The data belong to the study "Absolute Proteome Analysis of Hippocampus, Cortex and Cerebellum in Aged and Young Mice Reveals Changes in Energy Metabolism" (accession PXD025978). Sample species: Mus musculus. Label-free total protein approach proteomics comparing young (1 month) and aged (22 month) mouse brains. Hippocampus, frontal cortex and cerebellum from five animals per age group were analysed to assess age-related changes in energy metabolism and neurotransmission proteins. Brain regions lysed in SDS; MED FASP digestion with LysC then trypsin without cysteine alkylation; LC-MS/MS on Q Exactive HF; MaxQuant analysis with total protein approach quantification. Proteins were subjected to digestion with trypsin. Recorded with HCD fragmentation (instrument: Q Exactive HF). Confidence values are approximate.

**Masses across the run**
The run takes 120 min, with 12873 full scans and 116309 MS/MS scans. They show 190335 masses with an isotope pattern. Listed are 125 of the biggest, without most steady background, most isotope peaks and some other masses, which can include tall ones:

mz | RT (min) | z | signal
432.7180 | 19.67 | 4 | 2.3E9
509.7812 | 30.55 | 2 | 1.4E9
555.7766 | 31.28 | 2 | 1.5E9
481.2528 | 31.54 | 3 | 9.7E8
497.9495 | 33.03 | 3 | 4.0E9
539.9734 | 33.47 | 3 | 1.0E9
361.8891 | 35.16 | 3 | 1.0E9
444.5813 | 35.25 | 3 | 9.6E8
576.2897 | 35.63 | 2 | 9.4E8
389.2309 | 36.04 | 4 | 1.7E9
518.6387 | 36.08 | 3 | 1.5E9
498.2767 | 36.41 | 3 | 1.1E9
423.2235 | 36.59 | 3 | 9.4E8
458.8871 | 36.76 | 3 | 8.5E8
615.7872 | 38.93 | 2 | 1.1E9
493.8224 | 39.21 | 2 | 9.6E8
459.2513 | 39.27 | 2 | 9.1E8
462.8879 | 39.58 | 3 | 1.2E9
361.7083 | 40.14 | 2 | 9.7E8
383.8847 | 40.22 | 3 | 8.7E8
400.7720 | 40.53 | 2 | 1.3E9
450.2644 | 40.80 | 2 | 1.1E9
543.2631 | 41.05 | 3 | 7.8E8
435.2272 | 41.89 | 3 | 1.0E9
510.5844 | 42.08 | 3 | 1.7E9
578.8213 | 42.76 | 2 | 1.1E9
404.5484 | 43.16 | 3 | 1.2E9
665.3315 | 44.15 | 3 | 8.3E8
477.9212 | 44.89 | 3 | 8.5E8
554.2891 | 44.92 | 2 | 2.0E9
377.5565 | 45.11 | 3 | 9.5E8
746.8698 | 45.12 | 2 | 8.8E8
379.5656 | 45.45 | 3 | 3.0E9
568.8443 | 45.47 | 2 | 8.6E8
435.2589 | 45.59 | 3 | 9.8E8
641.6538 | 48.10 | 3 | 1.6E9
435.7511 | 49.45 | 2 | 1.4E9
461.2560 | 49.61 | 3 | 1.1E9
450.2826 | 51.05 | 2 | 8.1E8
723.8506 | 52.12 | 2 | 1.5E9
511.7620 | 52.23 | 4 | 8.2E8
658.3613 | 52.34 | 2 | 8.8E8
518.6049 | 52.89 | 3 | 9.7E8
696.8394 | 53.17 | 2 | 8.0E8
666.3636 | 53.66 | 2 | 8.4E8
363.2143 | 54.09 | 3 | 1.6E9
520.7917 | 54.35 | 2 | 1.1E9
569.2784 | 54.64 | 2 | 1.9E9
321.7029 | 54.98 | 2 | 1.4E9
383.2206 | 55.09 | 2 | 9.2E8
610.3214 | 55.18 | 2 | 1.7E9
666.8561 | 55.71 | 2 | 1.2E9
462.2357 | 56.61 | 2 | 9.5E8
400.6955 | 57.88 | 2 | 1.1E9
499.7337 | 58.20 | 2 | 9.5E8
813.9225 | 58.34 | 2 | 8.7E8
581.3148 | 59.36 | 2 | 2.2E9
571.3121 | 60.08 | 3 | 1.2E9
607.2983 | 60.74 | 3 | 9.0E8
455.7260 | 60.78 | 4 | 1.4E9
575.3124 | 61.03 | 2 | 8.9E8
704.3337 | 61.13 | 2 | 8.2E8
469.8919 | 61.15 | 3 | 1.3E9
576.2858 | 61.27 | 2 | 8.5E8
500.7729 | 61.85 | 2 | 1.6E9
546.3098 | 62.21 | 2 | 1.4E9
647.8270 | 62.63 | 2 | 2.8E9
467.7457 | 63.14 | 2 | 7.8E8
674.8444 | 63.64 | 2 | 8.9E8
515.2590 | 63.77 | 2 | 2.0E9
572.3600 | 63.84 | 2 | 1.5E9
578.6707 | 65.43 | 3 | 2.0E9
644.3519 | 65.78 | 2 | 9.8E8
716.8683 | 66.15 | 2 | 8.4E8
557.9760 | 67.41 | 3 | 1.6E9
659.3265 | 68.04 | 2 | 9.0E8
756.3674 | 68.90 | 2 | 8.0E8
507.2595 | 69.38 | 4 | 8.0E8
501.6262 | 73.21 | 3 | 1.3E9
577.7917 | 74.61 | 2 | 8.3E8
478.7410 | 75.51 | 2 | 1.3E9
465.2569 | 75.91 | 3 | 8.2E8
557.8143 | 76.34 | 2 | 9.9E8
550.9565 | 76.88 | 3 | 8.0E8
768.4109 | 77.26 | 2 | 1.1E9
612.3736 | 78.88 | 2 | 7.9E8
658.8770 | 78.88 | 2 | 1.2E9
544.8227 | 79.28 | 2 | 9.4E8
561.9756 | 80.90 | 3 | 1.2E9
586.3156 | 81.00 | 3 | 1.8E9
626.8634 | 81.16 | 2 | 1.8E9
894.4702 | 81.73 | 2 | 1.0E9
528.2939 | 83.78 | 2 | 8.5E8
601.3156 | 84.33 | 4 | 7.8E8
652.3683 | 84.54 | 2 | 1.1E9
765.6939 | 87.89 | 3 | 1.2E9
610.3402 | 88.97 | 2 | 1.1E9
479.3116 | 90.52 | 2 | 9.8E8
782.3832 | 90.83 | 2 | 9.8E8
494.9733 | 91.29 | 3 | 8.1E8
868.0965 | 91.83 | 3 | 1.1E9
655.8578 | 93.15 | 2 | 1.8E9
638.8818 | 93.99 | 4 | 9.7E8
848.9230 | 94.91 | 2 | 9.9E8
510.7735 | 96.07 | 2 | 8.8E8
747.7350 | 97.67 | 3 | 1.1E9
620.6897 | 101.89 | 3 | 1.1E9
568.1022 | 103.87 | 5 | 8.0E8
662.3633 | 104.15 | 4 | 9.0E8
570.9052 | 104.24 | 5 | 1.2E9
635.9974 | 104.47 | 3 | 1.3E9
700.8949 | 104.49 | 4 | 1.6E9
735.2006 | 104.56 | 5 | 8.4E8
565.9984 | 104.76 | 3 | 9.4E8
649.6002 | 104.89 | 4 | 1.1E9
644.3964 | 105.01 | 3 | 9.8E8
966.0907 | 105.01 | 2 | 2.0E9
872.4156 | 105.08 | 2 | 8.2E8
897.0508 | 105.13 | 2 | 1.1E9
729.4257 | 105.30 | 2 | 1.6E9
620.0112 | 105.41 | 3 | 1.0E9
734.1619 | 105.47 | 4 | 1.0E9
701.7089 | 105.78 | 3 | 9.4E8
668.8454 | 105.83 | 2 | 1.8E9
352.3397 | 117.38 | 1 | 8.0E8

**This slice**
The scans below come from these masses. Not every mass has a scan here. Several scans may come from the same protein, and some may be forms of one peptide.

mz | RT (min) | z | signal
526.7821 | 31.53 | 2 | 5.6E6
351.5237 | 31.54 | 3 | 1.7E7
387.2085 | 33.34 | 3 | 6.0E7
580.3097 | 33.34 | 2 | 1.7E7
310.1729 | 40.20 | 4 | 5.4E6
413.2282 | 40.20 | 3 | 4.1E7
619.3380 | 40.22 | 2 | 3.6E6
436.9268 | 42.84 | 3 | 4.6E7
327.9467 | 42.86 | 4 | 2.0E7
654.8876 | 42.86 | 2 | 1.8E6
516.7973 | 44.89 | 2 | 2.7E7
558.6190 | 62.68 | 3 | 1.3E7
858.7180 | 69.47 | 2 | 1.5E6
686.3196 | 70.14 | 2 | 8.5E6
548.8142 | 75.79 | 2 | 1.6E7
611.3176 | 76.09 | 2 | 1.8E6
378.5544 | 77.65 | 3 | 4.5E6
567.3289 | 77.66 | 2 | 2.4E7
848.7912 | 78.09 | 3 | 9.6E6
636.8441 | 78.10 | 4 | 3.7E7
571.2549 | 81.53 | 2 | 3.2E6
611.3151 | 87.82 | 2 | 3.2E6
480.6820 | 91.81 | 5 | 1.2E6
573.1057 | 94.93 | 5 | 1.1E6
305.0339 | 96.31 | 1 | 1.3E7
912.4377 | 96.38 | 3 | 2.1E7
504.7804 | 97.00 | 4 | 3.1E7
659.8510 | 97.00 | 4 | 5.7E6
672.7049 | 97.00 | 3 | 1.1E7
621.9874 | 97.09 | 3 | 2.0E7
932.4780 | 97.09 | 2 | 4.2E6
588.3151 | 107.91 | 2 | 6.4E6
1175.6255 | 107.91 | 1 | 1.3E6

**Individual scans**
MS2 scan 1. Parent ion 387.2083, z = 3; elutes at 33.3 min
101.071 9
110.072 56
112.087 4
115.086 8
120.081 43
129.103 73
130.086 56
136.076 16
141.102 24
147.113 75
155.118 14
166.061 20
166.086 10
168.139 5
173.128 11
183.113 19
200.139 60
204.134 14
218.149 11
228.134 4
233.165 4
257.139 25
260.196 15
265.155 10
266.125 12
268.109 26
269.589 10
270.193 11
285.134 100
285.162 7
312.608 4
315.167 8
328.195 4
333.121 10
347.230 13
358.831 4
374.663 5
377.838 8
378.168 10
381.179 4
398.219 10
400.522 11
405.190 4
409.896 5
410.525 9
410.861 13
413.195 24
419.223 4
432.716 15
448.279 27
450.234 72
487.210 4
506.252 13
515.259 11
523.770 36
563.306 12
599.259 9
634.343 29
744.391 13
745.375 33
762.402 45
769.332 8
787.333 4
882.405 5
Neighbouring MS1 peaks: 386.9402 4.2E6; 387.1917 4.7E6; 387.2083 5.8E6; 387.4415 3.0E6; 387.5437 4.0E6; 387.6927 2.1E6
Labelled peaks:
m/z 147.11: y1 +K
m/z 260.20: y2 +L
m/z 347.23: y3 +S
m/z 448.28: y4 +T
m/z 563.31: y5 +D
m/z 634.34: y6 +A
m/z 762.40: y7 +Q
m/z 450.23: y8²⁺ +H
m/z 523.77: y9²⁺ +F
m/z 398.22: b3 +IFH
m/z 129.10: y1-H2O
m/z 130.09: y1-NH3
m/z 744.39: y7-H2O
m/z 745.38: y7-NH3
m/z 515.26: y9-NH3²⁺
m/z 882.41: b8-H2O
m/z 233.17: a2
m/z 257.14: int. FH-CO
m/z 266.13: int. HQ
m/z 285.13: int. FH
m/z 413.20: int. FHQ
m/z 101.07: imm Q
m/z 110.07: imm H
m/z 120.08: imm F
Putative peptide: IFHQADTSLK (very strong, 99%)
From: Long-chain-fatty-acid--CoA ligase 6 (Acsl6, Q91WC3)

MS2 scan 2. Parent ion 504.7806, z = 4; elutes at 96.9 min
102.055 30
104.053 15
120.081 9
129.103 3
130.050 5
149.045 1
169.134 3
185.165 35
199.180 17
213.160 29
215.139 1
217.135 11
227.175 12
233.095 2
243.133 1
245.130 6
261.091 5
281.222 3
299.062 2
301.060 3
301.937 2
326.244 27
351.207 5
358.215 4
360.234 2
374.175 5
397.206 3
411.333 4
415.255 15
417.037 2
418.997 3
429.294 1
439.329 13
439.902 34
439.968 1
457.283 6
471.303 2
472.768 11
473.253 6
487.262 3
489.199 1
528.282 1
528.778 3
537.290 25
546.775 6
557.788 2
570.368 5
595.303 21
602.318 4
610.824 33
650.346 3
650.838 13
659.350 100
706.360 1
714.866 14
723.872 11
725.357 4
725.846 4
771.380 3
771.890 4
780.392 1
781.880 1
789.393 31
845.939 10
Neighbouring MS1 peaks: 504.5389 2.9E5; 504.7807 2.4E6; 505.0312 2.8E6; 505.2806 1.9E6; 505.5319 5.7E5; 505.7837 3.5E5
Labelled peaks:
m/z 360.23: y3 +RGK
m/z 415.26: y7²⁺
m/z 472.77: y8²⁺ +D
m/z 537.29: y9²⁺ +E
m/z 610.82: y10²⁺ +F
m/z 659.35: y11²⁺ +P
m/z 439.90: y11³⁺
m/z 723.87: y12²⁺ +E
m/z 789.39: y13²⁺ +M
m/z 845.94: y14²⁺ +L
m/z 213.16: b2 +LV
m/z 326.24: b3 +I
m/z 439.33: b4 +L
m/z 570.37: b5 +M
m/z 129.10: y1-H2O
m/z 528.28: y9-H2O²⁺
m/z 528.78: y9-NH3²⁺
m/z 650.35: y11-H2O²⁺
m/z 650.84: y11-NH3²⁺
m/z 714.87: y12-H2O²⁺
m/z 780.39: y13-H2O²⁺
m/z 185.17: a2
m/z 411.33: a4
m/z 199.18: int. IL-CO
m/z 217.14: int. LM-CO
m/z 227.18: int. IL
m/z 233.10: int. ME-CO
m/z 245.13: int. LM
m/z 261.09: int. ME
m/z 358.22: int. ILM
m/z 374.18: int. LME
m/z 457.28: int. VILM
m/z 487.26: int. ILME
m/z 489.20: int. PFED
m/z 102.06: imm E
m/z 104.05: imm M
m/z 120.08: imm F
Putative peptide: LVILMEPFEDALRERGK (very strong, 99%)
From: Long-chain-fatty-acid--CoA ligase 6 (Acsl6, Q91WC3)

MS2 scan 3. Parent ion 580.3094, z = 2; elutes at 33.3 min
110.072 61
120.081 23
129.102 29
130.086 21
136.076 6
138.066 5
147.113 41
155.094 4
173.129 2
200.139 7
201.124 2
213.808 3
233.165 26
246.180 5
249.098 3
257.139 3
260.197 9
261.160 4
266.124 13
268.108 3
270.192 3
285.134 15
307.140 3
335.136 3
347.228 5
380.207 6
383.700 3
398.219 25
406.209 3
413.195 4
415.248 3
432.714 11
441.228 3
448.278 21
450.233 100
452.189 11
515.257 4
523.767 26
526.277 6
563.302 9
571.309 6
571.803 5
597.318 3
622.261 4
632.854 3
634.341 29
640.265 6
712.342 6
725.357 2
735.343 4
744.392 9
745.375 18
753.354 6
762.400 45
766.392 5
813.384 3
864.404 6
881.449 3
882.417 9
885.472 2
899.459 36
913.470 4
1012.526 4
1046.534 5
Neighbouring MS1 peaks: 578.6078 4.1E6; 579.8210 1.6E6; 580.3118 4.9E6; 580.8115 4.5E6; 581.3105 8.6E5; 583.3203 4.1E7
Same neutral mass as scan 1, in a different charge state and at about the same time. Recurring here: that scan's y2, y3, y4, y5, y6, y7, y8²⁺ and y9²⁺.
Labelled peaks:
m/z 147.11: y1 +K
m/z 260.20: y2 +L
m/z 347.23: y3 +S
m/z 448.28: y4 +T
m/z 563.30: y5 +D
m/z 634.34: y6 +A
m/z 762.40: y7 +Q
m/z 899.46: y8 +H
m/z 450.23: y8²⁺
m/z 1046.53: y9 +F
m/z 523.77: y9²⁺
m/z 261.16: b2 +IF
m/z 398.22: b3 +H
m/z 526.28: b4 +Q
m/z 597.32: b5 +A
m/z 712.34: b6 +D
m/z 813.38: b7 +T
m/z 129.10: y1-H2O
m/z 130.09: y1-NH3
m/z 744.39: y7-H2O
m/z 745.38: y7-NH3
m/z 881.45: y8-H2O
m/z 441.23: y8-H2O²⁺
m/z 515.26: y9-NH3²⁺
m/z 380.21: b3-H2O
m/z 882.42: b8-H2O
m/z 233.17: a2
m/z 571.31: p-H2O²⁺
m/z 173.13: int. SL-CO
m/z 201.12: int. SL
m/z 257.14: int. FH-CO
m/z 266.12: int. HQ
m/z 285.13: int. FH
m/z 413.20: int. FHQ
m/z 452.19: int. HQAD
m/z 110.07: imm H
m/z 120.08: imm F
Putative peptide: IFHQADTSLK (very strong, 99%)
From: Long-chain-fatty-acid--CoA ligase 6 (Acsl6, Q91WC3)

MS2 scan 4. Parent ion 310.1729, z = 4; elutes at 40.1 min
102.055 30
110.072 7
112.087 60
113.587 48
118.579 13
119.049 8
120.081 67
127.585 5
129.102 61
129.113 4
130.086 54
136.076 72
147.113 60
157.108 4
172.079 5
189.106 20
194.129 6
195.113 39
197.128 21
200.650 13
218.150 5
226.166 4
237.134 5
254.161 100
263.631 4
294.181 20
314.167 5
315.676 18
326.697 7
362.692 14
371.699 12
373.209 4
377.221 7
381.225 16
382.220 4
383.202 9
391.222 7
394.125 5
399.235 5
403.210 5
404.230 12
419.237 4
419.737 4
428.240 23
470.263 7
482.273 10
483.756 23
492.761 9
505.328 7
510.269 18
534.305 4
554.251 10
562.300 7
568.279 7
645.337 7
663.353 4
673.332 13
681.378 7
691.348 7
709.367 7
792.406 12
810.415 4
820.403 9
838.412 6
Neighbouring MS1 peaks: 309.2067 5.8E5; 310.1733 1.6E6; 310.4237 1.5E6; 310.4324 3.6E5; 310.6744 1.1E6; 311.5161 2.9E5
Labelled peaks:
m/z 147.11: y1 +K
m/z 294.18: y2 +F
m/z 371.70: y5²⁺ +REY
m/z 428.24: y6²⁺ +L
m/z 492.76: y7²⁺ +E
m/z 254.16: b2 +RP
m/z 127.59: b2²⁺
m/z 383.20: b3 +E
m/z 326.70: b5²⁺ +LR
m/z 391.22: b6²⁺ +E
m/z 129.10: y1-H2O
m/z 130.09: y1-NH3
m/z 568.28: y4-H2O
m/z 362.69: y5-H2O²⁺
m/z 419.24: y6-H2O²⁺
m/z 483.76: y7-H2O²⁺
m/z 237.13: b2-NH3
m/z 118.58: b2-H2O²⁺
m/z 129.11: a1
m/z 226.17: a2
m/z 381.23: int. ELR-H2O
m/z 399.24: int. ELR
m/z 562.30: int. LREY
m/z 102.06: imm E
m/z 112.09: imm R-NH3
m/z 120.08: imm F
m/z 136.08: imm Y
m/z 419.74: y6-H2O²⁺ iso1
Putative peptide: RPELREYFK (very strong, 99%)
From: Long-chain-fatty-acid--CoA ligase 6 (Acsl6, Q91WC3)

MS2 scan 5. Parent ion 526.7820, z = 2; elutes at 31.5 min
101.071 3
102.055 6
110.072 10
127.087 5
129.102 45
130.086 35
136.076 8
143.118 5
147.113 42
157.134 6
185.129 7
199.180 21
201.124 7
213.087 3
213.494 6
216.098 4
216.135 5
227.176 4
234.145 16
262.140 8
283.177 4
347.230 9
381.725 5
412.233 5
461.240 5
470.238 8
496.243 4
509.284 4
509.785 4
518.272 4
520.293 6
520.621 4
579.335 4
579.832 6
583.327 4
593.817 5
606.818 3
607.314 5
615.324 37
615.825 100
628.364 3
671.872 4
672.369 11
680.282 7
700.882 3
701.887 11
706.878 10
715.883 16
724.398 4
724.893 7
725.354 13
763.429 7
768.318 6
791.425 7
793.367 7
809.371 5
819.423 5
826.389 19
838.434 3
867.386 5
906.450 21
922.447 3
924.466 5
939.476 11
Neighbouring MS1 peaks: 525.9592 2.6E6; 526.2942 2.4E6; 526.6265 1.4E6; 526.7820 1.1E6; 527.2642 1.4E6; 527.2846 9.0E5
Labelled peaks:
m/z 147.11: y1 +K
m/z 262.14: y2 +D
m/z 826.39: y6
m/z 939.48: y7 +L
m/z 470.24: y7²⁺
m/z 227.18: b2 +LL
m/z 628.36: b5 +NRM
m/z 791.43: b6 +Y
m/z 906.45: b7 +D
m/z 129.10: y1-H2O
m/z 130.09: y1-NH3
m/z 809.37: y6-NH3
m/z 922.45: y7-NH3
m/z 461.24: y7-H2O²⁺
m/z 199.18: a2
m/z 763.43: a6
m/z 518.27: p-NH3²⁺
m/z 136.08: imm Y
Putative peptide: LLNRMYDK (very strong, 98%)
From: Long-chain-fatty-acid--CoA ligase 6 (Acsl6, Q91WC3)

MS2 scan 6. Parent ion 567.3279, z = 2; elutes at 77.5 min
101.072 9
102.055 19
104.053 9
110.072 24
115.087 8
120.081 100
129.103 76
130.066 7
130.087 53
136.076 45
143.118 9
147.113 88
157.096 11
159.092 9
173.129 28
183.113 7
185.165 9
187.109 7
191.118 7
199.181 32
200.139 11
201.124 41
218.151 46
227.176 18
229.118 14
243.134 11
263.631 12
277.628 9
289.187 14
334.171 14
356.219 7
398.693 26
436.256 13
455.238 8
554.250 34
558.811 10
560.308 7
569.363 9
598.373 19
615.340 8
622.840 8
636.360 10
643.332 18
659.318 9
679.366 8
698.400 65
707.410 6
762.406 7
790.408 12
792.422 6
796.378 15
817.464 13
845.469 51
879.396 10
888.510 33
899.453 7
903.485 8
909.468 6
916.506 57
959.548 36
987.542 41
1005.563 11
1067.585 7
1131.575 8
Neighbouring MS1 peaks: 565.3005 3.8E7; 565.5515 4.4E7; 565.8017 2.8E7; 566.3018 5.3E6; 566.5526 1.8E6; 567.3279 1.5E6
Labelled peaks:
m/z 147.11: y1 +K
m/z 218.15: y2 +A
m/z 289.19: y3 +A
m/z 436.26: y4 +F
m/z 569.36: b4
m/z 698.40: b5 +E
m/z 845.47: b6 +F
m/z 916.51: b7 +A
m/z 987.54: b8 +A
m/z 129.10: y1-H2O
m/z 130.09: y1-NH3
m/z 200.14: y2-H2O
m/z 201.12: y2-NH3
m/z 888.51: a7
m/z 959.55: a8
m/z 558.81: p-NH3²⁺
m/z 199.18: int. LL-CO
m/z 227.18: int. LL
m/z 243.13: int. LE
m/z 356.22: int. LLE
m/z 102.06: imm E
m/z 120.08: imm F
m/z 159.09: imm W
Putative peptide: RWLLEFAAK (very strong, 99%)
From: Long-chain-fatty-acid--CoA ligase 6 (Acsl6, Q91WC3)

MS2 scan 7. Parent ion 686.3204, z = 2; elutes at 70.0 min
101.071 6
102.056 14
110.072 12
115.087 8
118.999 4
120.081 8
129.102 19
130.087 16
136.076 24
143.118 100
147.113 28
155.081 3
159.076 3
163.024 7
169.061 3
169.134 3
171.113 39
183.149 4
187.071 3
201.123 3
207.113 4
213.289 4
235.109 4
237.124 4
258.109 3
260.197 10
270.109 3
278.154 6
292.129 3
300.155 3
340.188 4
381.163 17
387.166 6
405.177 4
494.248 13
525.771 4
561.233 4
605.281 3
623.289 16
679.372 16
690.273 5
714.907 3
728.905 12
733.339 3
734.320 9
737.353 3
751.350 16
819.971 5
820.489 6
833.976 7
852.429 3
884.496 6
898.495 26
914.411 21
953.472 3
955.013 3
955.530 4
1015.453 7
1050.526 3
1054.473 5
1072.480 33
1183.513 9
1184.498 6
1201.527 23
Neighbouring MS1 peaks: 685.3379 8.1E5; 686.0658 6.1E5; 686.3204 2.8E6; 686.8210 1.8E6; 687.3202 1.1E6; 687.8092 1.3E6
Labelled peaks:
m/z 147.11: y1 +K
m/z 278.15: y2 +M
m/z 381.16: y3 +C
m/z 494.25: y4 +L
m/z 623.29: y5 +E
m/z 751.35: y6 +Q
m/z 914.41: y7 +Y
m/z 1015.45: y8 +T
m/z 1072.48: y9 +G
m/z 1201.53: y10 +E
m/z 171.11: b2 +GI
m/z 300.16: b3 +E
m/z 129.10: y1-H2O
m/z 130.09: y1-NH3
m/z 605.28: y5-H2O
m/z 733.34: y6-H2O
m/z 734.32: y6-NH3
m/z 1054.47: y9-H2O
m/z 1183.51: y10-H2O
m/z 1184.50: y10-NH3
m/z 143.12: a2
m/z 159.08: int. GT
m/z 169.06: int. EG-H2O
m/z 187.07: int. EG
m/z 258.11: int. QE
m/z 292.13: int. YQ
m/z 101.07: imm Q
m/z 102.06: imm E
m/z 136.08: imm Y
Putative peptide: GIEGTYQELCMK (very strong, 99%)
From: Long-chain-fatty-acid--CoA ligase 6 (Acsl6, Q91WC3)

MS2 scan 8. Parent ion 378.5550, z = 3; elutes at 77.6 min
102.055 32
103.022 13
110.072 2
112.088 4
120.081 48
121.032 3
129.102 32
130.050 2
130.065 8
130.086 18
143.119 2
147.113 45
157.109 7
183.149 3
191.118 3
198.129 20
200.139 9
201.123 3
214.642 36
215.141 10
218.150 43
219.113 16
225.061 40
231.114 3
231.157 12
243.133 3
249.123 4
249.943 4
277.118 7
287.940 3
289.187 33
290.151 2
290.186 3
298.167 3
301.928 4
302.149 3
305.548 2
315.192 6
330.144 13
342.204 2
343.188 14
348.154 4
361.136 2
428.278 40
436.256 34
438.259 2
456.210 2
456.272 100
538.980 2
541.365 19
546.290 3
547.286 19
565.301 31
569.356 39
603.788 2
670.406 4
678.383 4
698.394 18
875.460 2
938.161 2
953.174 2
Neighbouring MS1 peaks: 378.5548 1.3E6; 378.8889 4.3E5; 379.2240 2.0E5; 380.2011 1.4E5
The same neutral mass as scan 6, in a different charge state and at about the same time. Recurring here: scan 6's b4, b5, y1, y2, y3 and y4.
Labelled peaks:
m/z 147.11: y1 +K
m/z 218.15: y2 +A
m/z 289.19: y3 +A
m/z 436.26: y4 +F
m/z 565.30: y5 +E
m/z 678.38: y6 +L
m/z 343.19: b2 +RW
m/z 456.27: b3 +L
m/z 569.36: b4 +L
m/z 698.39: b5 +E
m/z 129.10: y1-H2O
m/z 130.09: y1-NH3
m/z 200.14: y2-H2O
m/z 201.12: y2-NH3
m/z 547.29: y5-H2O
m/z 438.26: b3-H2O
m/z 315.19: a2
m/z 428.28: a3
m/z 541.37: a4
m/z 670.41: a5
m/z 191.12: int. FA-CO
m/z 215.14: int. LE-CO
m/z 219.11: int. FA
m/z 243.13: int. LE
m/z 249.12: int. EF-CO
m/z 277.12: int. EF
m/z 290.15: int. FAA
m/z 330.14: int. EFA-H2O
m/z 348.15: int. EFA
m/z 102.06: imm E
m/z 112.09: imm R-NH3
m/z 120.08: imm F
Putative peptide: RWLLEFAAK (very strong, 99%)
From: Long-chain-fatty-acid--CoA ligase 6 (Acsl6, Q91WC3)

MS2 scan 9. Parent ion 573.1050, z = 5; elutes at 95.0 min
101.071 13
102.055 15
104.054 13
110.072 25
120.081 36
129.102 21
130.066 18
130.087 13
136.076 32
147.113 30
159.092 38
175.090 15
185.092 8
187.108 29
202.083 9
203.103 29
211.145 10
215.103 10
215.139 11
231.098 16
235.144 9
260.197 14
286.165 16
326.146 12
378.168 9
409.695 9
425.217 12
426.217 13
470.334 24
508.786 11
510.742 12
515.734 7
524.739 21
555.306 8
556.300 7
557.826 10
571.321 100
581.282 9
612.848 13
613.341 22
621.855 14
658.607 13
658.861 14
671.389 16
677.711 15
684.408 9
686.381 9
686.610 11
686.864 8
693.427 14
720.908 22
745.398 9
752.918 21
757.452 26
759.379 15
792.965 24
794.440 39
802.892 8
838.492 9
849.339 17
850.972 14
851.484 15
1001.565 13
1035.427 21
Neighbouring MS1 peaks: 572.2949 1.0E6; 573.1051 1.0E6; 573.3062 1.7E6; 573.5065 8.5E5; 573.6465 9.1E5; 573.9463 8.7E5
Labelled peaks:
m/z 147.11: y1 +K
m/z 260.20: y2 +I
m/z 470.33: y4 +PL
m/z 720.91: y12²⁺
m/z 794.44: y13²⁺ +F
m/z 850.97: y14²⁺ +L
m/z 231.10: b2 +TE
m/z 524.74: b9²⁺
m/z 581.28: b10²⁺ +L
m/z 129.10: y1-H2O
m/z 130.09: y1-NH3
m/z 515.73: b9-H2O²⁺
m/z 203.10: a2
m/z 101.07: imm Q
m/z 102.06: imm E
m/z 110.07: imm H
m/z 120.08: imm F
m/z 159.09: imm W
Putative peptide: TELEDHSVHLLFSANRWEQVPLIK (strong, 90%)
From: Thymidylate kinase (Dtymk, P97930)

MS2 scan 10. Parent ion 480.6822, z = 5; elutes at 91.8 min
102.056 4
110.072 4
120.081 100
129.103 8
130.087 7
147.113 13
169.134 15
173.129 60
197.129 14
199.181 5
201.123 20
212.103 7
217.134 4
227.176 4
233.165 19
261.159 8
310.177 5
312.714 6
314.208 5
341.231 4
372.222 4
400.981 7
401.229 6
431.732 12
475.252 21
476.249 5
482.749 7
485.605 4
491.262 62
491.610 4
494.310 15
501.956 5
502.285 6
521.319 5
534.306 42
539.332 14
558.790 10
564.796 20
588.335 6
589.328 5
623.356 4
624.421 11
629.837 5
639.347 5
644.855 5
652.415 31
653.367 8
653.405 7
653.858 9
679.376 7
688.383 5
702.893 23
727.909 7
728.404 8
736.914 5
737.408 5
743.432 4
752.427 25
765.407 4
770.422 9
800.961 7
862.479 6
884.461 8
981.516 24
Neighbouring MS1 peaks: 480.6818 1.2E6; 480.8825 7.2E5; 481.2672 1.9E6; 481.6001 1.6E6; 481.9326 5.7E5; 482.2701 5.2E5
Labelled peaks:
m/z 147.11: y1 +K
m/z 653.37: y10²⁺
m/z 702.89: y11²⁺ +V
m/z 752.43: y12²⁺ +V
m/z 501.96: y12³⁺
m/z 800.96: y13²⁺ +P
m/z 534.31: y13³⁺
m/z 341.23: b3 +ALR
m/z 539.33: b5 +PT
m/z 652.42: b6 +I
m/z 129.10: y1-H2O
m/z 130.09: y1-NH3
m/z 743.43: y12-H2O²⁺
m/z 521.32: b5-H2O
m/z 624.42: a6
m/z 120.08: imm F
m/z 502.29: y12³⁺ iso1
Putative peptide: ALRPTIFPVVPRLLNRMYDK (strong, 90%)
From: Long-chain-fatty-acid--CoA ligase 6 (Acsl6, Q91WC3)
Looks chimeric with: SLIFPNFEPLHK [z=3] - b2 201.12, b3 314.21, y4 494.31, y5 623.36, y6 770.42, y7 884.46, y8 981.52

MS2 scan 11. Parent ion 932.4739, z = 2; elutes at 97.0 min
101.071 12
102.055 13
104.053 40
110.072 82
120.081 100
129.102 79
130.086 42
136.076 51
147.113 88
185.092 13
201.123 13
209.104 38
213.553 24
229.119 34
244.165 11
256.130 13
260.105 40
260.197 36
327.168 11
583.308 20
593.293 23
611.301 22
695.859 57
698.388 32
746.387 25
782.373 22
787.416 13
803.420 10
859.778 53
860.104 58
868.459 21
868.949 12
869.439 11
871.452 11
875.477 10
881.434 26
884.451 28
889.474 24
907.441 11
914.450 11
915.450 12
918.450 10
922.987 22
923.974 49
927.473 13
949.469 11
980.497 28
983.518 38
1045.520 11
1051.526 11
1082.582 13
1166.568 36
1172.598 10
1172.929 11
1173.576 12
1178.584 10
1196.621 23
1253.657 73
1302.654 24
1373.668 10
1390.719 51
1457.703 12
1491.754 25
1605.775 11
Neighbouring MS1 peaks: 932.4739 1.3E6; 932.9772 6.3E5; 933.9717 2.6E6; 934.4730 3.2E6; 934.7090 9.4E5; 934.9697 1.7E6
Labelled peaks:
m/z 147.11: y1 +K
m/z 260.20: y2 +L
m/z 698.39: y6
m/z 884.45: y8 +AD
m/z 983.52: y9 +V
m/z 1082.58: y10 +V
m/z 1196.62: y11 +N
m/z 1253.66: y12 +G
m/z 1390.72: y13 +H
m/z 695.86: y13²⁺
m/z 1491.75: y14 +T
m/z 746.39: y14²⁺
m/z 868.46: y16²⁺ +ML
m/z 260.11: b3 +GAM
m/z 611.30: b6 +LTH
m/z 782.37: b8 +GN
m/z 881.43: b9 +V
m/z 980.50: b10 +V
m/z 1051.53: b11 +A
m/z 1166.57: b12 +D
m/z 1457.70: b15 +FSG
m/z 129.10: y1-H2O
m/z 130.09: y1-NH3
m/z 1373.67: y13-NH3
m/z 593.29: b6-H2O
m/z 101.07: a2
m/z 923.97: p-NH3²⁺
m/z 104.05: imm M
m/z 110.07: imm H
m/z 120.08: imm F
Putative peptide: GAMLTHGNVVADFSGFLK (very strong, 99%)
From: Long-chain-fatty-acid--CoA ligase 6 (Acsl6, Q91WC3)

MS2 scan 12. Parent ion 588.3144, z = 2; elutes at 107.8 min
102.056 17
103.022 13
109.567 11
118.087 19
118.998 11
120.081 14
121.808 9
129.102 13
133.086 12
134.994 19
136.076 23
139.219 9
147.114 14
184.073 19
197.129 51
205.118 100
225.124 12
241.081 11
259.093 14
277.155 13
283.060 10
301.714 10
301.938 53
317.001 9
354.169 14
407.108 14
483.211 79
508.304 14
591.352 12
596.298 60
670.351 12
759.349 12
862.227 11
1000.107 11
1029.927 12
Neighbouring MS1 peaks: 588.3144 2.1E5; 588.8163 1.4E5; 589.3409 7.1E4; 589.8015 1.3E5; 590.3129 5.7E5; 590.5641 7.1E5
Labelled peaks:
m/z 118.09: y1 +V
m/z 205.12: y2 +S
m/z 225.12: b2 +[Gln->pyro-Glu]-QI
m/z 354.17: b3 +E
m/z 483.21: b4 +E
m/z 596.30: b5 +L
m/z 197.13: a2
m/z 241.08: int. EE-H2O
m/z 259.09: int. EE
m/z 277.16: int. LY
m/z 102.06: imm E
m/z 136.08: imm Y
Putative peptide: [Gln->pyro-Glu]-QIEELYLVSV (very strong, 99%)
From: Long-chain-fatty-acid--CoA ligase 6 (Acsl6, Q91WC3)

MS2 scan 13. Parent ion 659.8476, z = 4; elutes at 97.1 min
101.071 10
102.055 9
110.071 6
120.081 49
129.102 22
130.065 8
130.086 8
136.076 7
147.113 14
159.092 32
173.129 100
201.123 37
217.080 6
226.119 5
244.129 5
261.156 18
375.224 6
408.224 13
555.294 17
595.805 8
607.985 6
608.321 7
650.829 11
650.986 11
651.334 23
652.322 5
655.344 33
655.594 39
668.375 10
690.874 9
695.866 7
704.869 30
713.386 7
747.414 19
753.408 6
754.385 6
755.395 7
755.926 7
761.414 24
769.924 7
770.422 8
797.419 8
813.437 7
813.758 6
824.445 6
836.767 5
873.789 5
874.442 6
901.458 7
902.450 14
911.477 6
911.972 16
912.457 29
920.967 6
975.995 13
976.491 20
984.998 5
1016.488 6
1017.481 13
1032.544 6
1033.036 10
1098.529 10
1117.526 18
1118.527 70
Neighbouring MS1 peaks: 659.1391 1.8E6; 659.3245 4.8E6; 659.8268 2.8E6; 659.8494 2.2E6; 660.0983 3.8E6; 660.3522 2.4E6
Labelled peaks:
m/z 147.11: y1 +K
m/z 261.16: y2 +N
m/z 408.22: y3 +F
m/z 555.29: y4 +F
m/z 668.38: y5 +L
m/z 797.42: y6 +E
m/z 1098.53: y8 +WD
m/z 836.77: y21³⁺
m/z 713.39: b13²⁺
m/z 769.92: b14²⁺ +I
m/z 985.00: b17²⁺ +WDE
m/z 129.10: y1-H2O
m/z 130.09: y1-NH3
m/z 244.13: y2-NH3
m/z 704.87: b13-NH3²⁺
m/z 761.41: b14-NH3²⁺
m/z 911.48: b16-H2O²⁺
m/z 911.97: b16-NH3²⁺
m/z 976.00: b17-H2O²⁺
m/z 976.49: b17-NH3²⁺
m/z 1032.54: b18-H2O²⁺
m/z 1033.04: b18-NH3²⁺
m/z 101.07: a1
m/z 655.34: p-H2O⁴⁺
m/z 655.59: p-NH3⁴⁺
m/z 173.13: int. SI-CO
m/z 201.12: int. SI
m/z 102.06: imm E
m/z 120.08: imm F
m/z 159.09: imm W
m/z 770.42: b14²⁺ iso1
Putative peptide: QAEVRSGIIRNNSIWDELFFNK (strong, 90%)
From: Long-chain-fatty-acid--CoA ligase 6 (Acsl6, Q91WC3)

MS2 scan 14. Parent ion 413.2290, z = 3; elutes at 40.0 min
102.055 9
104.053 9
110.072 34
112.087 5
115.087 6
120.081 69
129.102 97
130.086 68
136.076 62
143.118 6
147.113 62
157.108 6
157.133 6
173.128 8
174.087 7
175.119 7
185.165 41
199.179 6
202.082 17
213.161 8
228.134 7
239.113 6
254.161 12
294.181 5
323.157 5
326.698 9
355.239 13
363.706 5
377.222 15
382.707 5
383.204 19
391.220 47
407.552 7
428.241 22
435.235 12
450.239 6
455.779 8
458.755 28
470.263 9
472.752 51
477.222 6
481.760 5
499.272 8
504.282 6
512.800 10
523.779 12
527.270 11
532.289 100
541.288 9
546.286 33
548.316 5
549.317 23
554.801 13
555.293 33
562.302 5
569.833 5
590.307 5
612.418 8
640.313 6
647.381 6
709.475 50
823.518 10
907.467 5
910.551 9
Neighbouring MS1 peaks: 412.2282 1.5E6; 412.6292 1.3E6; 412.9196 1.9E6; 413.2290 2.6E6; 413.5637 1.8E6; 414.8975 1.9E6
The same neutral mass as scan 4, in a different charge state and at about the same time. Shared peaks include that scan's b2, b3, b5²⁺, b6²⁺, y1, y2 and y6²⁺.
Labelled peaks:
m/z 147.11: y1 +K
m/z 294.18: y2 +F
m/z 428.24: y6²⁺
m/z 541.29: y8²⁺ +PE
m/z 254.16: b2 +RP
m/z 383.20: b3 +E
m/z 326.70: b5²⁺ +LR
m/z 391.22: b6²⁺ +E
m/z 472.75: b7²⁺ +Y
m/z 546.29: b8²⁺ +F
m/z 129.10: y1-H2O
m/z 130.09: y1-NH3
m/z 382.71: b6-NH3²⁺
m/z 407.55: p-NH3³⁺
m/z 562.30: int. LREY
m/z 102.06: imm E
m/z 112.09: imm R-NH3
m/z 120.08: imm F
m/z 136.08: imm Y
Putative peptide: RPELREYFK (very strong, 99%)
From: Long-chain-fatty-acid--CoA ligase 6 (Acsl6, Q91WC3)
Looks chimeric with: VLNSNPPRIVK [z=3] - b2 213.16, y5 612.42, y6 709.48, y7 823.52, y8 910.55

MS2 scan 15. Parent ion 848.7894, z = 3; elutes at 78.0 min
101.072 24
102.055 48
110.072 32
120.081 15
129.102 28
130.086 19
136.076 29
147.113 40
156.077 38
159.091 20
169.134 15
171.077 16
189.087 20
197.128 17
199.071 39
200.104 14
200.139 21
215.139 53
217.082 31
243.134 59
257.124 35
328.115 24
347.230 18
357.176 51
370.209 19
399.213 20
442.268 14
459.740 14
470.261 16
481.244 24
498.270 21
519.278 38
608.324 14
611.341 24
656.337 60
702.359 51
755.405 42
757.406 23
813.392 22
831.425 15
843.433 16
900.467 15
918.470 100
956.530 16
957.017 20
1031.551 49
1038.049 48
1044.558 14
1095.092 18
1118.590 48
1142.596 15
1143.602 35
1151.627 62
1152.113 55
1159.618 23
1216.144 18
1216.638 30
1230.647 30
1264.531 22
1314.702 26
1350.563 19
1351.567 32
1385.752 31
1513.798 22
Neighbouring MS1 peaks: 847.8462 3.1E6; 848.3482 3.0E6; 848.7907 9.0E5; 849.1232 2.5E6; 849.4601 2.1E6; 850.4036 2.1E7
Labelled peaks:
m/z 147.11: y1 +K
m/z 347.23: y3 +SL
m/z 519.28: y5 +GD
m/z 656.34: y6 +H
m/z 755.41: y7 +V
m/z 918.47: y8 +Y
m/z 459.74: y8²⁺
m/z 1031.55: y9 +I
m/z 1159.62: y10 +Q
m/z 1230.65: y11 +A
m/z 956.53: y17²⁺
m/z 1038.05: y18²⁺ +Y
m/z 1151.63: y20²⁺ +NI
m/z 1216.14: y21²⁺ +E
m/z 243.13: b2 +IE
m/z 357.18: b3 +N
m/z 470.26: b4 +I
m/z 1118.59: b9
m/z 608.32: b10²⁺ +P
m/z 1314.70: b11 +V
m/z 1385.75: b12 +A
m/z 1513.80: b13 +Q
m/z 757.41: b13²⁺
m/z 129.10: y1-H2O
m/z 130.09: y1-NH3
m/z 900.47: y8-H2O
m/z 1142.60: y10-NH3
m/z 215.14: a2
m/z 442.27: a4
m/z 169.13: int. PV-CO
m/z 189.09: int. SE-CO
m/z 197.13: int. PV
m/z 199.07: int. SE-H2O
m/z 200.10: int. AQ
m/z 217.08: int. SE
m/z 101.07: imm Q
m/z 102.06: imm E
m/z 110.07: imm H
m/z 136.08: imm Y
m/z 1216.64: y21²⁺ iso1
Putative peptide: IENIYIRSEPVAQIYVHGDSLK (very strong, 99%)
From: Long-chain-fatty-acid--CoA ligase 6 (Acsl6, Q91WC3)

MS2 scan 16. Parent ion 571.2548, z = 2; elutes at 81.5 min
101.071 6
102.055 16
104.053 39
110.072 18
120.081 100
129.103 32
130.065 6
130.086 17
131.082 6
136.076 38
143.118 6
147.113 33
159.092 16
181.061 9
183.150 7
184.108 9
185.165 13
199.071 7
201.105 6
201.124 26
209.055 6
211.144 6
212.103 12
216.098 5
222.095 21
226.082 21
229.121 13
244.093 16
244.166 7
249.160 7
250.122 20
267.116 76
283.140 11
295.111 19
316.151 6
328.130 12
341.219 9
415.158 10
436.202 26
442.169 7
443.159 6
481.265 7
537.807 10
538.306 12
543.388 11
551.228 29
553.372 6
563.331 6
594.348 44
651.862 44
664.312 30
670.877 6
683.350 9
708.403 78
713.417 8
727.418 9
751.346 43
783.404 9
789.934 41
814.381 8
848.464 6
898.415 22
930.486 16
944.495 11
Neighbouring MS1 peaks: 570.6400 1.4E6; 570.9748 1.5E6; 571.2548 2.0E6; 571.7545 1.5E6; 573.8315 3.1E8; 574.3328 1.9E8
Labelled peaks:
m/z 147.11: y1 +K
m/z 250.12: y2 +C
m/z 436.20: y3 +W
m/z 551.23: y4 +D
m/z 664.31: y5 +L
m/z 751.35: y6 +S
m/z 898.42: y7 +F
m/z 244.09: b2 +EN
m/z 129.10: y1-H2O
m/z 130.09: y1-NH3
m/z 267.12: y4-H2O²⁺
m/z 226.08: b2-H2O
m/z 102.06: a1
m/z 216.10: a2
m/z 316.15: int. SLD
m/z 120.08: imm F
m/z 159.09: imm W
Putative peptide: ENFSLDWCK (very strong, 99%)
From: Thymidylate kinase (Dtymk, P97930)

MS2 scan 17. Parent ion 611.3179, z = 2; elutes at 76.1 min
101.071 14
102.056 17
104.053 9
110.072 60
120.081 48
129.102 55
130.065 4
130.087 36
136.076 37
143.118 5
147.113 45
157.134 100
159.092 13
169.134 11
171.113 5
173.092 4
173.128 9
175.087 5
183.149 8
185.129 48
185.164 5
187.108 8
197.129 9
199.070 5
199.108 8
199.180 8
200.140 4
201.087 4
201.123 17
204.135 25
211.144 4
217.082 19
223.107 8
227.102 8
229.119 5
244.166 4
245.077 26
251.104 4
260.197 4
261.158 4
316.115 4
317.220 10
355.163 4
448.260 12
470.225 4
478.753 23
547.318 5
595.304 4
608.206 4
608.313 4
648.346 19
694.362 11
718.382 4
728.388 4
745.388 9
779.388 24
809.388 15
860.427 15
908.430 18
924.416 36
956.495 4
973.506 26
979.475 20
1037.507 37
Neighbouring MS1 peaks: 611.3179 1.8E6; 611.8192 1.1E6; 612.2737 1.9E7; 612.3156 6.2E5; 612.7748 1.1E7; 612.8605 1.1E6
Labelled peaks:
m/z 147.11: y1 +K
m/z 204.14: y2 +G
m/z 317.22: y3 +L
m/z 448.26: y4 +M
m/z 694.36: y6 +M[Oxidation]V
m/z 809.39: y7 +D
m/z 924.42: y8 +D
m/z 1037.51: y9 +L
m/z 185.13: b2 +AI
m/z 129.10: y1-H2O
m/z 130.09: y1-NH3
m/z 187.11: y2-NH3
m/z 745.39: y7-CH4SO
m/z 973.51: y9-CH4SO
m/z 157.13: a2
m/z 104.05: imm M
Putative peptide: AILDDM[Oxidation]VMLGK (very strong, 98%)
From: Long-chain-fatty-acid--CoA ligase 6 (Acsl6, Q91WC3)
Looks chimeric with: DEAEMSSWLR [z=2] - b2 245.08, b3 316.12, y5 648.35, y6 779.39, y7 908.43, y8 979.48

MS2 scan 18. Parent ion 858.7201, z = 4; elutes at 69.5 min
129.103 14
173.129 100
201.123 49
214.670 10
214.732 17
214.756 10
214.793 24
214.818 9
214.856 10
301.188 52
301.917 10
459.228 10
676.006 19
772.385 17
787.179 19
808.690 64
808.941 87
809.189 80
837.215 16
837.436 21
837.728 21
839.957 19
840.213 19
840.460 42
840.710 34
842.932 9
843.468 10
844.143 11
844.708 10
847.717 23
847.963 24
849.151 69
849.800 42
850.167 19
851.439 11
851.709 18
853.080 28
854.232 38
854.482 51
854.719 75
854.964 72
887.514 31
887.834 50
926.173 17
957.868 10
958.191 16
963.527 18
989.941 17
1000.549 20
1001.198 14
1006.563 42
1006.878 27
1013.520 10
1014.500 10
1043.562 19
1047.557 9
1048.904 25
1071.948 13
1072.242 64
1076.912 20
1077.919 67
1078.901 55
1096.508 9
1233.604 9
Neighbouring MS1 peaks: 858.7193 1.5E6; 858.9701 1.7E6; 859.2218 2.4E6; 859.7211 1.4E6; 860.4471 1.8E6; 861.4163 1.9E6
Labelled peaks: none
Putative peptide: unassigned

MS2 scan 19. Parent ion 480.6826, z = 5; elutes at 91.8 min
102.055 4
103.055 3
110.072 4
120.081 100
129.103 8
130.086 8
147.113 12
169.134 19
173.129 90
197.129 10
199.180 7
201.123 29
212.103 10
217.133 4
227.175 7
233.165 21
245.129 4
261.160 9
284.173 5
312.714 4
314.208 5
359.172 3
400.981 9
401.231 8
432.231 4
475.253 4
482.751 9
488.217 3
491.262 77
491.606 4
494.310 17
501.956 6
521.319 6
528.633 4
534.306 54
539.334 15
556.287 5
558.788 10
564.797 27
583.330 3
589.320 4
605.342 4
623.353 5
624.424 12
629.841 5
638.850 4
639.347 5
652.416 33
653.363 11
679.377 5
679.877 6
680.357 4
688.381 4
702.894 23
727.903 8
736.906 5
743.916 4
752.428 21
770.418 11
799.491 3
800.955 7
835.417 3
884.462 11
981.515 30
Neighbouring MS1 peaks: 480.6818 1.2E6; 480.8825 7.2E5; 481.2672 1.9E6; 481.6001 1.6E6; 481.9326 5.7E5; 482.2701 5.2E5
Same precursor as scan 10 and at about the same time. Shared peaks include scan 10's b6, y1, y10²⁺, y11²⁺, y12²⁺, y12³⁺, y13²⁺ and y13³⁺.
Labelled peaks:
m/z 147.11: y1 +K
m/z 653.36: y10²⁺
m/z 702.89: y11²⁺ +V
m/z 752.43: y12²⁺ +V
m/z 501.96: y12³⁺
m/z 800.96: y13²⁺ +P
m/z 534.31: y13³⁺
m/z 583.33: y14³⁺ +F
m/z 539.33: b5
m/z 652.42: b6 +I
m/z 799.49: b7 +F
m/z 129.10: y1-H2O
m/z 130.09: y1-NH3
m/z 743.92: y12-NH3²⁺
m/z 521.32: b5-H2O
m/z 624.42: a6
m/z 120.08: imm F
Putative peptide: ALRPTIFPVVPRLLNRMYDK (strong, 90%)
From: Long-chain-fatty-acid--CoA ligase 6 (Acsl6, Q91WC3)
Looks chimeric with: SLIFPNFEPLHK [z=3] - b2 201.12, y2 284.17, b3 314.21, y4 494.31, y5 623.35, y6 770.42, y7 884.46, y8 981.52

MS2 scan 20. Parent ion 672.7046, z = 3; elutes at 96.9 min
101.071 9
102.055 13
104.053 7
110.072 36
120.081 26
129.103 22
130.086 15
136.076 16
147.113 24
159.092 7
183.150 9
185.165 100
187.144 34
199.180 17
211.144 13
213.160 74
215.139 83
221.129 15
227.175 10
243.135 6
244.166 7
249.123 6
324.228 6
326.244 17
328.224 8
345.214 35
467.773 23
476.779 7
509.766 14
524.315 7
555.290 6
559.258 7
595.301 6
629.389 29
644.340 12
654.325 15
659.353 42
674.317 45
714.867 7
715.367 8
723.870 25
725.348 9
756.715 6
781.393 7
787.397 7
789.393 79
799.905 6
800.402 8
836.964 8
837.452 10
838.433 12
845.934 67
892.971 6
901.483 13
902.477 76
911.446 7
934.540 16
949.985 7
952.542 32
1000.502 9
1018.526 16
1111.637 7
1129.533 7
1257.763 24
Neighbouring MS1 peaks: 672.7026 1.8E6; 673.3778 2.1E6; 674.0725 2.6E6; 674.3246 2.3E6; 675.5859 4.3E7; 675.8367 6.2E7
The same neutral mass as scan 2, at another charge and at about the same time. The peaks in common include that scan's b2, b3, y11²⁺, y12²⁺, y13²⁺ and y14²⁺.
Labelled peaks:
m/z 147.11: y1 +K
m/z 659.35: y11²⁺
m/z 723.87: y12²⁺ +E
m/z 789.39: y13²⁺ +M
m/z 845.93: y14²⁺ +L
m/z 902.48: y15²⁺ +I
m/z 213.16: b2 +LV
m/z 326.24: b3 +I
m/z 129.10: y1-H2O
m/z 130.09: y1-NH3
m/z 714.87: y12-H2O²⁺
m/z 185.17: a2
m/z 199.18: int. IL-CO
m/z 227.18: int. IL
m/z 102.06: imm E
m/z 104.05: imm M
m/z 120.08: imm F
m/z 715.37: y12-H2O²⁺ iso1
Putative peptide: LVILMEPFEDALRERGK (strong, 90%)
From: Long-chain-fatty-acid--CoA ligase 6 (Acsl6, Q91WC3)

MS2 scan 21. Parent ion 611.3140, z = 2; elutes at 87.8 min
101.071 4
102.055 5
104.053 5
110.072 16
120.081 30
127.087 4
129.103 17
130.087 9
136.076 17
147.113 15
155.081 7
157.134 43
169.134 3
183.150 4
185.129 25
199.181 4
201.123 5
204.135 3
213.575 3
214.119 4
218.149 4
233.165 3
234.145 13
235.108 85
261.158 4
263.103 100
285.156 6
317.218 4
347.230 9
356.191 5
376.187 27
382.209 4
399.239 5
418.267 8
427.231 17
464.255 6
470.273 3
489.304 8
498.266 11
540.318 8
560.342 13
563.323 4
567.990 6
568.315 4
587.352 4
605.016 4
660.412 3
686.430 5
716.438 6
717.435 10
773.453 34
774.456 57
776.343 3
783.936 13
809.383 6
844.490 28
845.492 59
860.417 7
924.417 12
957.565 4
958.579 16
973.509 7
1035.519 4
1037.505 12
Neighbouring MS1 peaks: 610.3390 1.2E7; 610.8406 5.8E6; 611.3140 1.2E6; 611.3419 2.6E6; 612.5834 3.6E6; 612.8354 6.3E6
Same precursor as scan 17, but 12 min later. A modification may sit on another residue here, which would move the fragments between the two sites. The peaks in common include scan 17's b2, y1, y2, y3, y7, y8 and y9.
Labelled peaks:
m/z 147.11: y1 +K
m/z 204.14: y2 +G
m/z 317.22: y3 +L
m/z 464.26: y4 +M[Oxidation]
m/z 563.32: y5 +V
m/z 809.38: y7 +DM
m/z 924.42: y8 +D
m/z 1037.51: y9 +L
m/z 185.13: b2 +AI
m/z 129.10: y1-H2O
m/z 130.09: y1-NH3
m/z 860.42: y8-CH4SO
m/z 973.51: y9-CH4SO
m/z 157.13: a2
m/z 104.05: imm M
Putative peptide: AILDDMVM[Oxidation]LGK (very strong, 99%)
From: Long-chain-fatty-acid--CoA ligase 6 (Acsl6, Q91WC3)
Looks chimeric with: DFLAGGVAAAISK [z=2] - y2 234.15, b2 263.10, y3 347.23, b3 376.19, y4 418.27, y5 489.30, y6 560.34, y9 773.45, y10 844.49

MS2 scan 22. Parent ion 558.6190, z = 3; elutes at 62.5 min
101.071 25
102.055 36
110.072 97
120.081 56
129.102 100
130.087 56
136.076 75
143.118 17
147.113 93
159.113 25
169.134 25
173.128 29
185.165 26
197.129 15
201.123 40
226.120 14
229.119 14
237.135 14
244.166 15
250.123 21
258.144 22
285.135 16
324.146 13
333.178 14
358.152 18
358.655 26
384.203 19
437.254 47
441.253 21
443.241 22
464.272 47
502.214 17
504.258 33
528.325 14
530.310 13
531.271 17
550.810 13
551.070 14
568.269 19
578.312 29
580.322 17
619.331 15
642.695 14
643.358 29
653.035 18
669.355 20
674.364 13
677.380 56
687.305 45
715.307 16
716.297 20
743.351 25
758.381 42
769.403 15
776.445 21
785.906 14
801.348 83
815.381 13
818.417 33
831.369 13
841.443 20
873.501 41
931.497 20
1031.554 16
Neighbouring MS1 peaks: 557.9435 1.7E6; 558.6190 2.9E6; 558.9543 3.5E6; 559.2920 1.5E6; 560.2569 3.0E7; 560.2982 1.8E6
Labelled peaks:
m/z 147.11: y1 +K
m/z 250.12: y2 +C
m/z 502.21: y4 +HD
m/z 743.35: y6 +LQ
m/z 504.26: b4
m/z 674.36: b6 +LG
m/z 818.42: b8 +SG
m/z 931.50: b9 +L
m/z 129.10: y1-H2O
m/z 130.09: y1-NH3
m/z 578.31: b11-NH3²⁺
m/z 258.14: int. LGS
m/z 101.07: imm Q
m/z 102.06: imm E
m/z 110.07: imm H
m/z 120.08: imm F
Putative peptide: RAEFLGSGLLQHDCK (very strong, 99%)
From: Long-chain-fatty-acid--CoA ligase 6 (Acsl6, Q91WC3)

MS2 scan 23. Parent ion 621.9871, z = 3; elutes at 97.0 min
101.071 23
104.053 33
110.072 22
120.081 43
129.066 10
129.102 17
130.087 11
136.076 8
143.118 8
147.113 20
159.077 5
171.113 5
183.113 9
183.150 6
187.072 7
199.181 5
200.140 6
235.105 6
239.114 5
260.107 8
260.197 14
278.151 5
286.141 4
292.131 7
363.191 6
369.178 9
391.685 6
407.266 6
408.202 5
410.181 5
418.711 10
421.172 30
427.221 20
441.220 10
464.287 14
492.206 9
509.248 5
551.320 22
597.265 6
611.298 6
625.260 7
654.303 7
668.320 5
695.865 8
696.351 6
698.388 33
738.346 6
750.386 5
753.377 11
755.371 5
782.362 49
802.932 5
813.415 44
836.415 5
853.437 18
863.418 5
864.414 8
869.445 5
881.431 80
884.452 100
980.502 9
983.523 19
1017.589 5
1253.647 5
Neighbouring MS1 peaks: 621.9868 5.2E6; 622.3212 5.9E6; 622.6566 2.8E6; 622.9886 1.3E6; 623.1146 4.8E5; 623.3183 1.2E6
The same neutral mass as scan 11, at another charge and at about the same time. Recurring here: that scan's b10, y1, y2, y6, y8, y9, y12 and y13²⁺.
Labelled peaks:
m/z 147.11: y1 +K
m/z 260.20: y2 +L
m/z 407.27: y3 +F
m/z 464.29: y4 +G
m/z 551.32: y5 +S
m/z 698.39: y6 +F
m/z 813.42: y7 +D
m/z 884.45: y8 +A
m/z 983.52: y9 +V
m/z 1253.65: y12 +GNV
m/z 695.87: y13²⁺ +H
m/z 802.93: y15²⁺ +LT
m/z 129.07: b2 +GA
m/z 260.11: b3 +M
m/z 611.30: b6 +LTH
m/z 668.32: b7 +G
m/z 782.36: b8 +N
m/z 391.69: b8²⁺
m/z 881.43: b9 +V
m/z 441.22: b9²⁺
m/z 980.50: b10 +V
m/z 129.10: y1-H2O
m/z 130.09: y1-NH3
m/z 863.42: b9-H2O
m/z 101.07: a2
m/z 853.44: a9
m/z 143.12: int. VA-CO
m/z 159.08: int. AD-CO
m/z 171.11: int. VA
m/z 187.07: int. AD
m/z 239.11: int. TH
m/z 286.14: int. VAD
m/z 292.13: int. FSG
m/z 408.20: int. HGNV
m/z 410.18: int. THGN
m/z 421.17: int. ADFS
m/z 104.05: imm M
m/z 110.07: imm H
m/z 120.08: imm F
Putative peptide: GAMLTHGNVVADFSGFLK (very strong, 99%)
From: Long-chain-fatty-acid--CoA ligase 6 (Acsl6, Q91WC3)

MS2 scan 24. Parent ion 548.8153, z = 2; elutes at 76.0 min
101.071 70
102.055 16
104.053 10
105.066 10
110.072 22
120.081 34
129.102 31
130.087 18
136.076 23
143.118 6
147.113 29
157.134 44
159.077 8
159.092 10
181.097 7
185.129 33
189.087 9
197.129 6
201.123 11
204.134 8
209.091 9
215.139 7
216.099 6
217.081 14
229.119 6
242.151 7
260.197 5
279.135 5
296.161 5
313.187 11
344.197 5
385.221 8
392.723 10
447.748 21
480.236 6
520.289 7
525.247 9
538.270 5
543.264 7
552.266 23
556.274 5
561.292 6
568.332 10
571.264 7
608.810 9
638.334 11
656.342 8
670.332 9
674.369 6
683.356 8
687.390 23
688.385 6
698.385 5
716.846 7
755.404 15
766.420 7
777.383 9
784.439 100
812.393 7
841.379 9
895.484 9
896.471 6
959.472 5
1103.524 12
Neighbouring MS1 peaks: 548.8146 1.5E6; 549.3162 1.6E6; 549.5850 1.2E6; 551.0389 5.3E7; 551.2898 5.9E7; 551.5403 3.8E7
Labelled peaks:
m/z 147.11: y1 +K
m/z 260.20: y2 +L
m/z 687.39: y6
m/z 344.20: y6²⁺
m/z 784.44: y7 +P
m/z 392.72: y7²⁺
m/z 185.13: b2 +AL
m/z 313.19: b3 +Q
m/z 129.10: y1-H2O
m/z 130.09: y1-NH3
m/z 296.16: b3-NH3
m/z 157.13: a2
m/z 525.25: int. PPCNL
m/z 638.33: int. PPCNLL
m/z 101.07: imm Q
Putative peptide: ALQPPCNLLK (moderate, 80%); else none of these (very weak, 20%)
From: Long-chain-fatty-acid--CoA ligase 6 (Acsl6, Q91WC3), if the peptide is right
Looks chimeric with: QALQDCVSELGSFEDQHRK [z=4] - b5 556.27, y4 568.33, y5 683.36, y7 959.47, y9 1103.52

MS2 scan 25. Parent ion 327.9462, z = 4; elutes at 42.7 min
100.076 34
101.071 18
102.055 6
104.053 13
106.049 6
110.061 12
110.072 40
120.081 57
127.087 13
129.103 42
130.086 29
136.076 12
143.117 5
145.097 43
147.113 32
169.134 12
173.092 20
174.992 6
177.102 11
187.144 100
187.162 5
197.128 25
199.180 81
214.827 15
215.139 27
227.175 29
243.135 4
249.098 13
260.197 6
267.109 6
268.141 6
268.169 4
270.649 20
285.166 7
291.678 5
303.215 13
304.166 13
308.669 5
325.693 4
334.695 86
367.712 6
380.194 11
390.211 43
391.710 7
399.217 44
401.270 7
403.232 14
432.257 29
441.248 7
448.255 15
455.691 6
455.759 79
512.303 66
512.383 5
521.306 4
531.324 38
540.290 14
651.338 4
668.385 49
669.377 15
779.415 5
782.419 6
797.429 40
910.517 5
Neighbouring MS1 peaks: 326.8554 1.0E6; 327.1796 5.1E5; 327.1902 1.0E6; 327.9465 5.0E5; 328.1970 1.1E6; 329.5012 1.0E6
Labelled peaks:
m/z 147.11: y1 +K
m/z 303.22: y2 +R
m/z 432.26: y3 +E
m/z 531.32: y4 +V
m/z 668.39: y5 +H
m/z 334.70: y5²⁺
m/z 797.43: y6 +E
m/z 399.22: y6²⁺
m/z 910.52: y7 +L
m/z 455.76: y7²⁺
m/z 512.30: y8²⁺ +L
m/z 173.09: b2 +AT
m/z 129.10: y1-H2O
m/z 130.09: y1-NH3
m/z 325.69: y5-H2O²⁺
m/z 779.42: y6-H2O
m/z 390.21: y6-H2O²⁺
m/z 268.17: b3-H2O
m/z 145.10: a2
m/z 187.14: int. TL-CO
m/z 197.13: int. TL-H2O
m/z 199.18: int. LL-CO
m/z 215.14: int. TL
m/z 227.18: int. LL
m/z 243.14: int. LE
m/z 249.10: int. EH-H2O
m/z 267.11: int. EH
m/z 380.19: int. LEH
m/z 102.06: imm E
m/z 110.07: imm H
Putative peptide: ATLLLEHVERK (very strong, 99%)
From: Long-chain-fatty-acid--CoA ligase 6 (Acsl6, Q91WC3)

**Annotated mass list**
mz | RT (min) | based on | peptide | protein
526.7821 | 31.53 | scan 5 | LLNRMYDK | Acsl6
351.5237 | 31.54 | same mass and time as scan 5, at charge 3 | LLNRMYDK | Acsl6
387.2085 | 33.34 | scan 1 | IFHQADTSLK | Acsl6
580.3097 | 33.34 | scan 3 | IFHQADTSLK | Acsl6
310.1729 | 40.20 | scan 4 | RPELREYFK | Acsl6
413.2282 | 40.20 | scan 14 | RPELREYFK | Acsl6
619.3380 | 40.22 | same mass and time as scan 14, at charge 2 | RPELREYFK | Acsl6
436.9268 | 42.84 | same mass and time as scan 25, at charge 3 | ATLLLEHVERK | Acsl6
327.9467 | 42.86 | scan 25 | ATLLLEHVERK | Acsl6
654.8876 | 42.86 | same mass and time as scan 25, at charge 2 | ATLLLEHVERK | Acsl6
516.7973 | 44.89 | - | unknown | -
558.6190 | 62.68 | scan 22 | RAEFLGSGLLQHDCK | Acsl6
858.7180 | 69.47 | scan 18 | unknown | -
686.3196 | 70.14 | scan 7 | GIEGTYQELCMK | Acsl6
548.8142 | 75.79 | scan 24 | ALQPPCNLLK (uncertain) | Acsl6, if the peptide is right
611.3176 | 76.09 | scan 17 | AILDDM[Oxidation]VMLGK | Acsl6
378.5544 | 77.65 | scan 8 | RWLLEFAAK | Acsl6
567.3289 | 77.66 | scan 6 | RWLLEFAAK | Acsl6
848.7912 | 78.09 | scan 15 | IENIYIRSEPVAQIYVHGDSLK | Acsl6
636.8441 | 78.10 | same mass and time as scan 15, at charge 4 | IENIYIRSEPVAQIYVHGDSLK | Acsl6
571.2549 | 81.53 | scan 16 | ENFSLDWCK | Dtymk
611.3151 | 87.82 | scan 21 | AILDDMVM[Oxidation]LGK | Acsl6
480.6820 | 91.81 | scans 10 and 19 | ALRPTIFPVVPRLLNRMYDK | Acsl6
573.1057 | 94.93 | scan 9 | TELEDHSVHLLFSANRWEQVPLIK | Dtymk
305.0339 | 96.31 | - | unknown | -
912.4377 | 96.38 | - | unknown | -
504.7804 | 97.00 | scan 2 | LVILMEPFEDALRERGK | Acsl6
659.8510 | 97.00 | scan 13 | QAEVRSGIIRNNSIWDELFFNK | Acsl6
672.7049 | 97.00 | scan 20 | LVILMEPFEDALRERGK | Acsl6
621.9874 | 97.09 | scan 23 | GAMLTHGNVVADFSGFLK | Acsl6
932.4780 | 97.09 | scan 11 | GAMLTHGNVVADFSGFLK | Acsl6
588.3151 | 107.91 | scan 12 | [Gln->pyro-Glu]-QIEELYLVSV | Acsl6
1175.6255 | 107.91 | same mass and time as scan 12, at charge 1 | [Gln->pyro-Glu]-QIEELYLVSV | Acsl6

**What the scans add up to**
- Scans 1, 2, 3, 4, 5, 6, 7, 8, 10, 11, 12, 13, 14, 15, 17, 19, 20, 21, 22, 23 and 25: 14 peptides of Long-chain-fatty-acid--CoA ligase 6 (Acsl6, Q91WC3). These scans cover residues 129-143, 206-216, 223-239, 285-302, 357-395, 398-419, 573-594, 616-627, 633-643, 678-686 and 688-697 of its 697 residues. Scan 24 may belong here too.
- Scans 9 and 16: 2 peptides of Thymidylate kinase (Dtymk, P97930). These scans cover residues 61-84 and 110-118 of its 212 residues.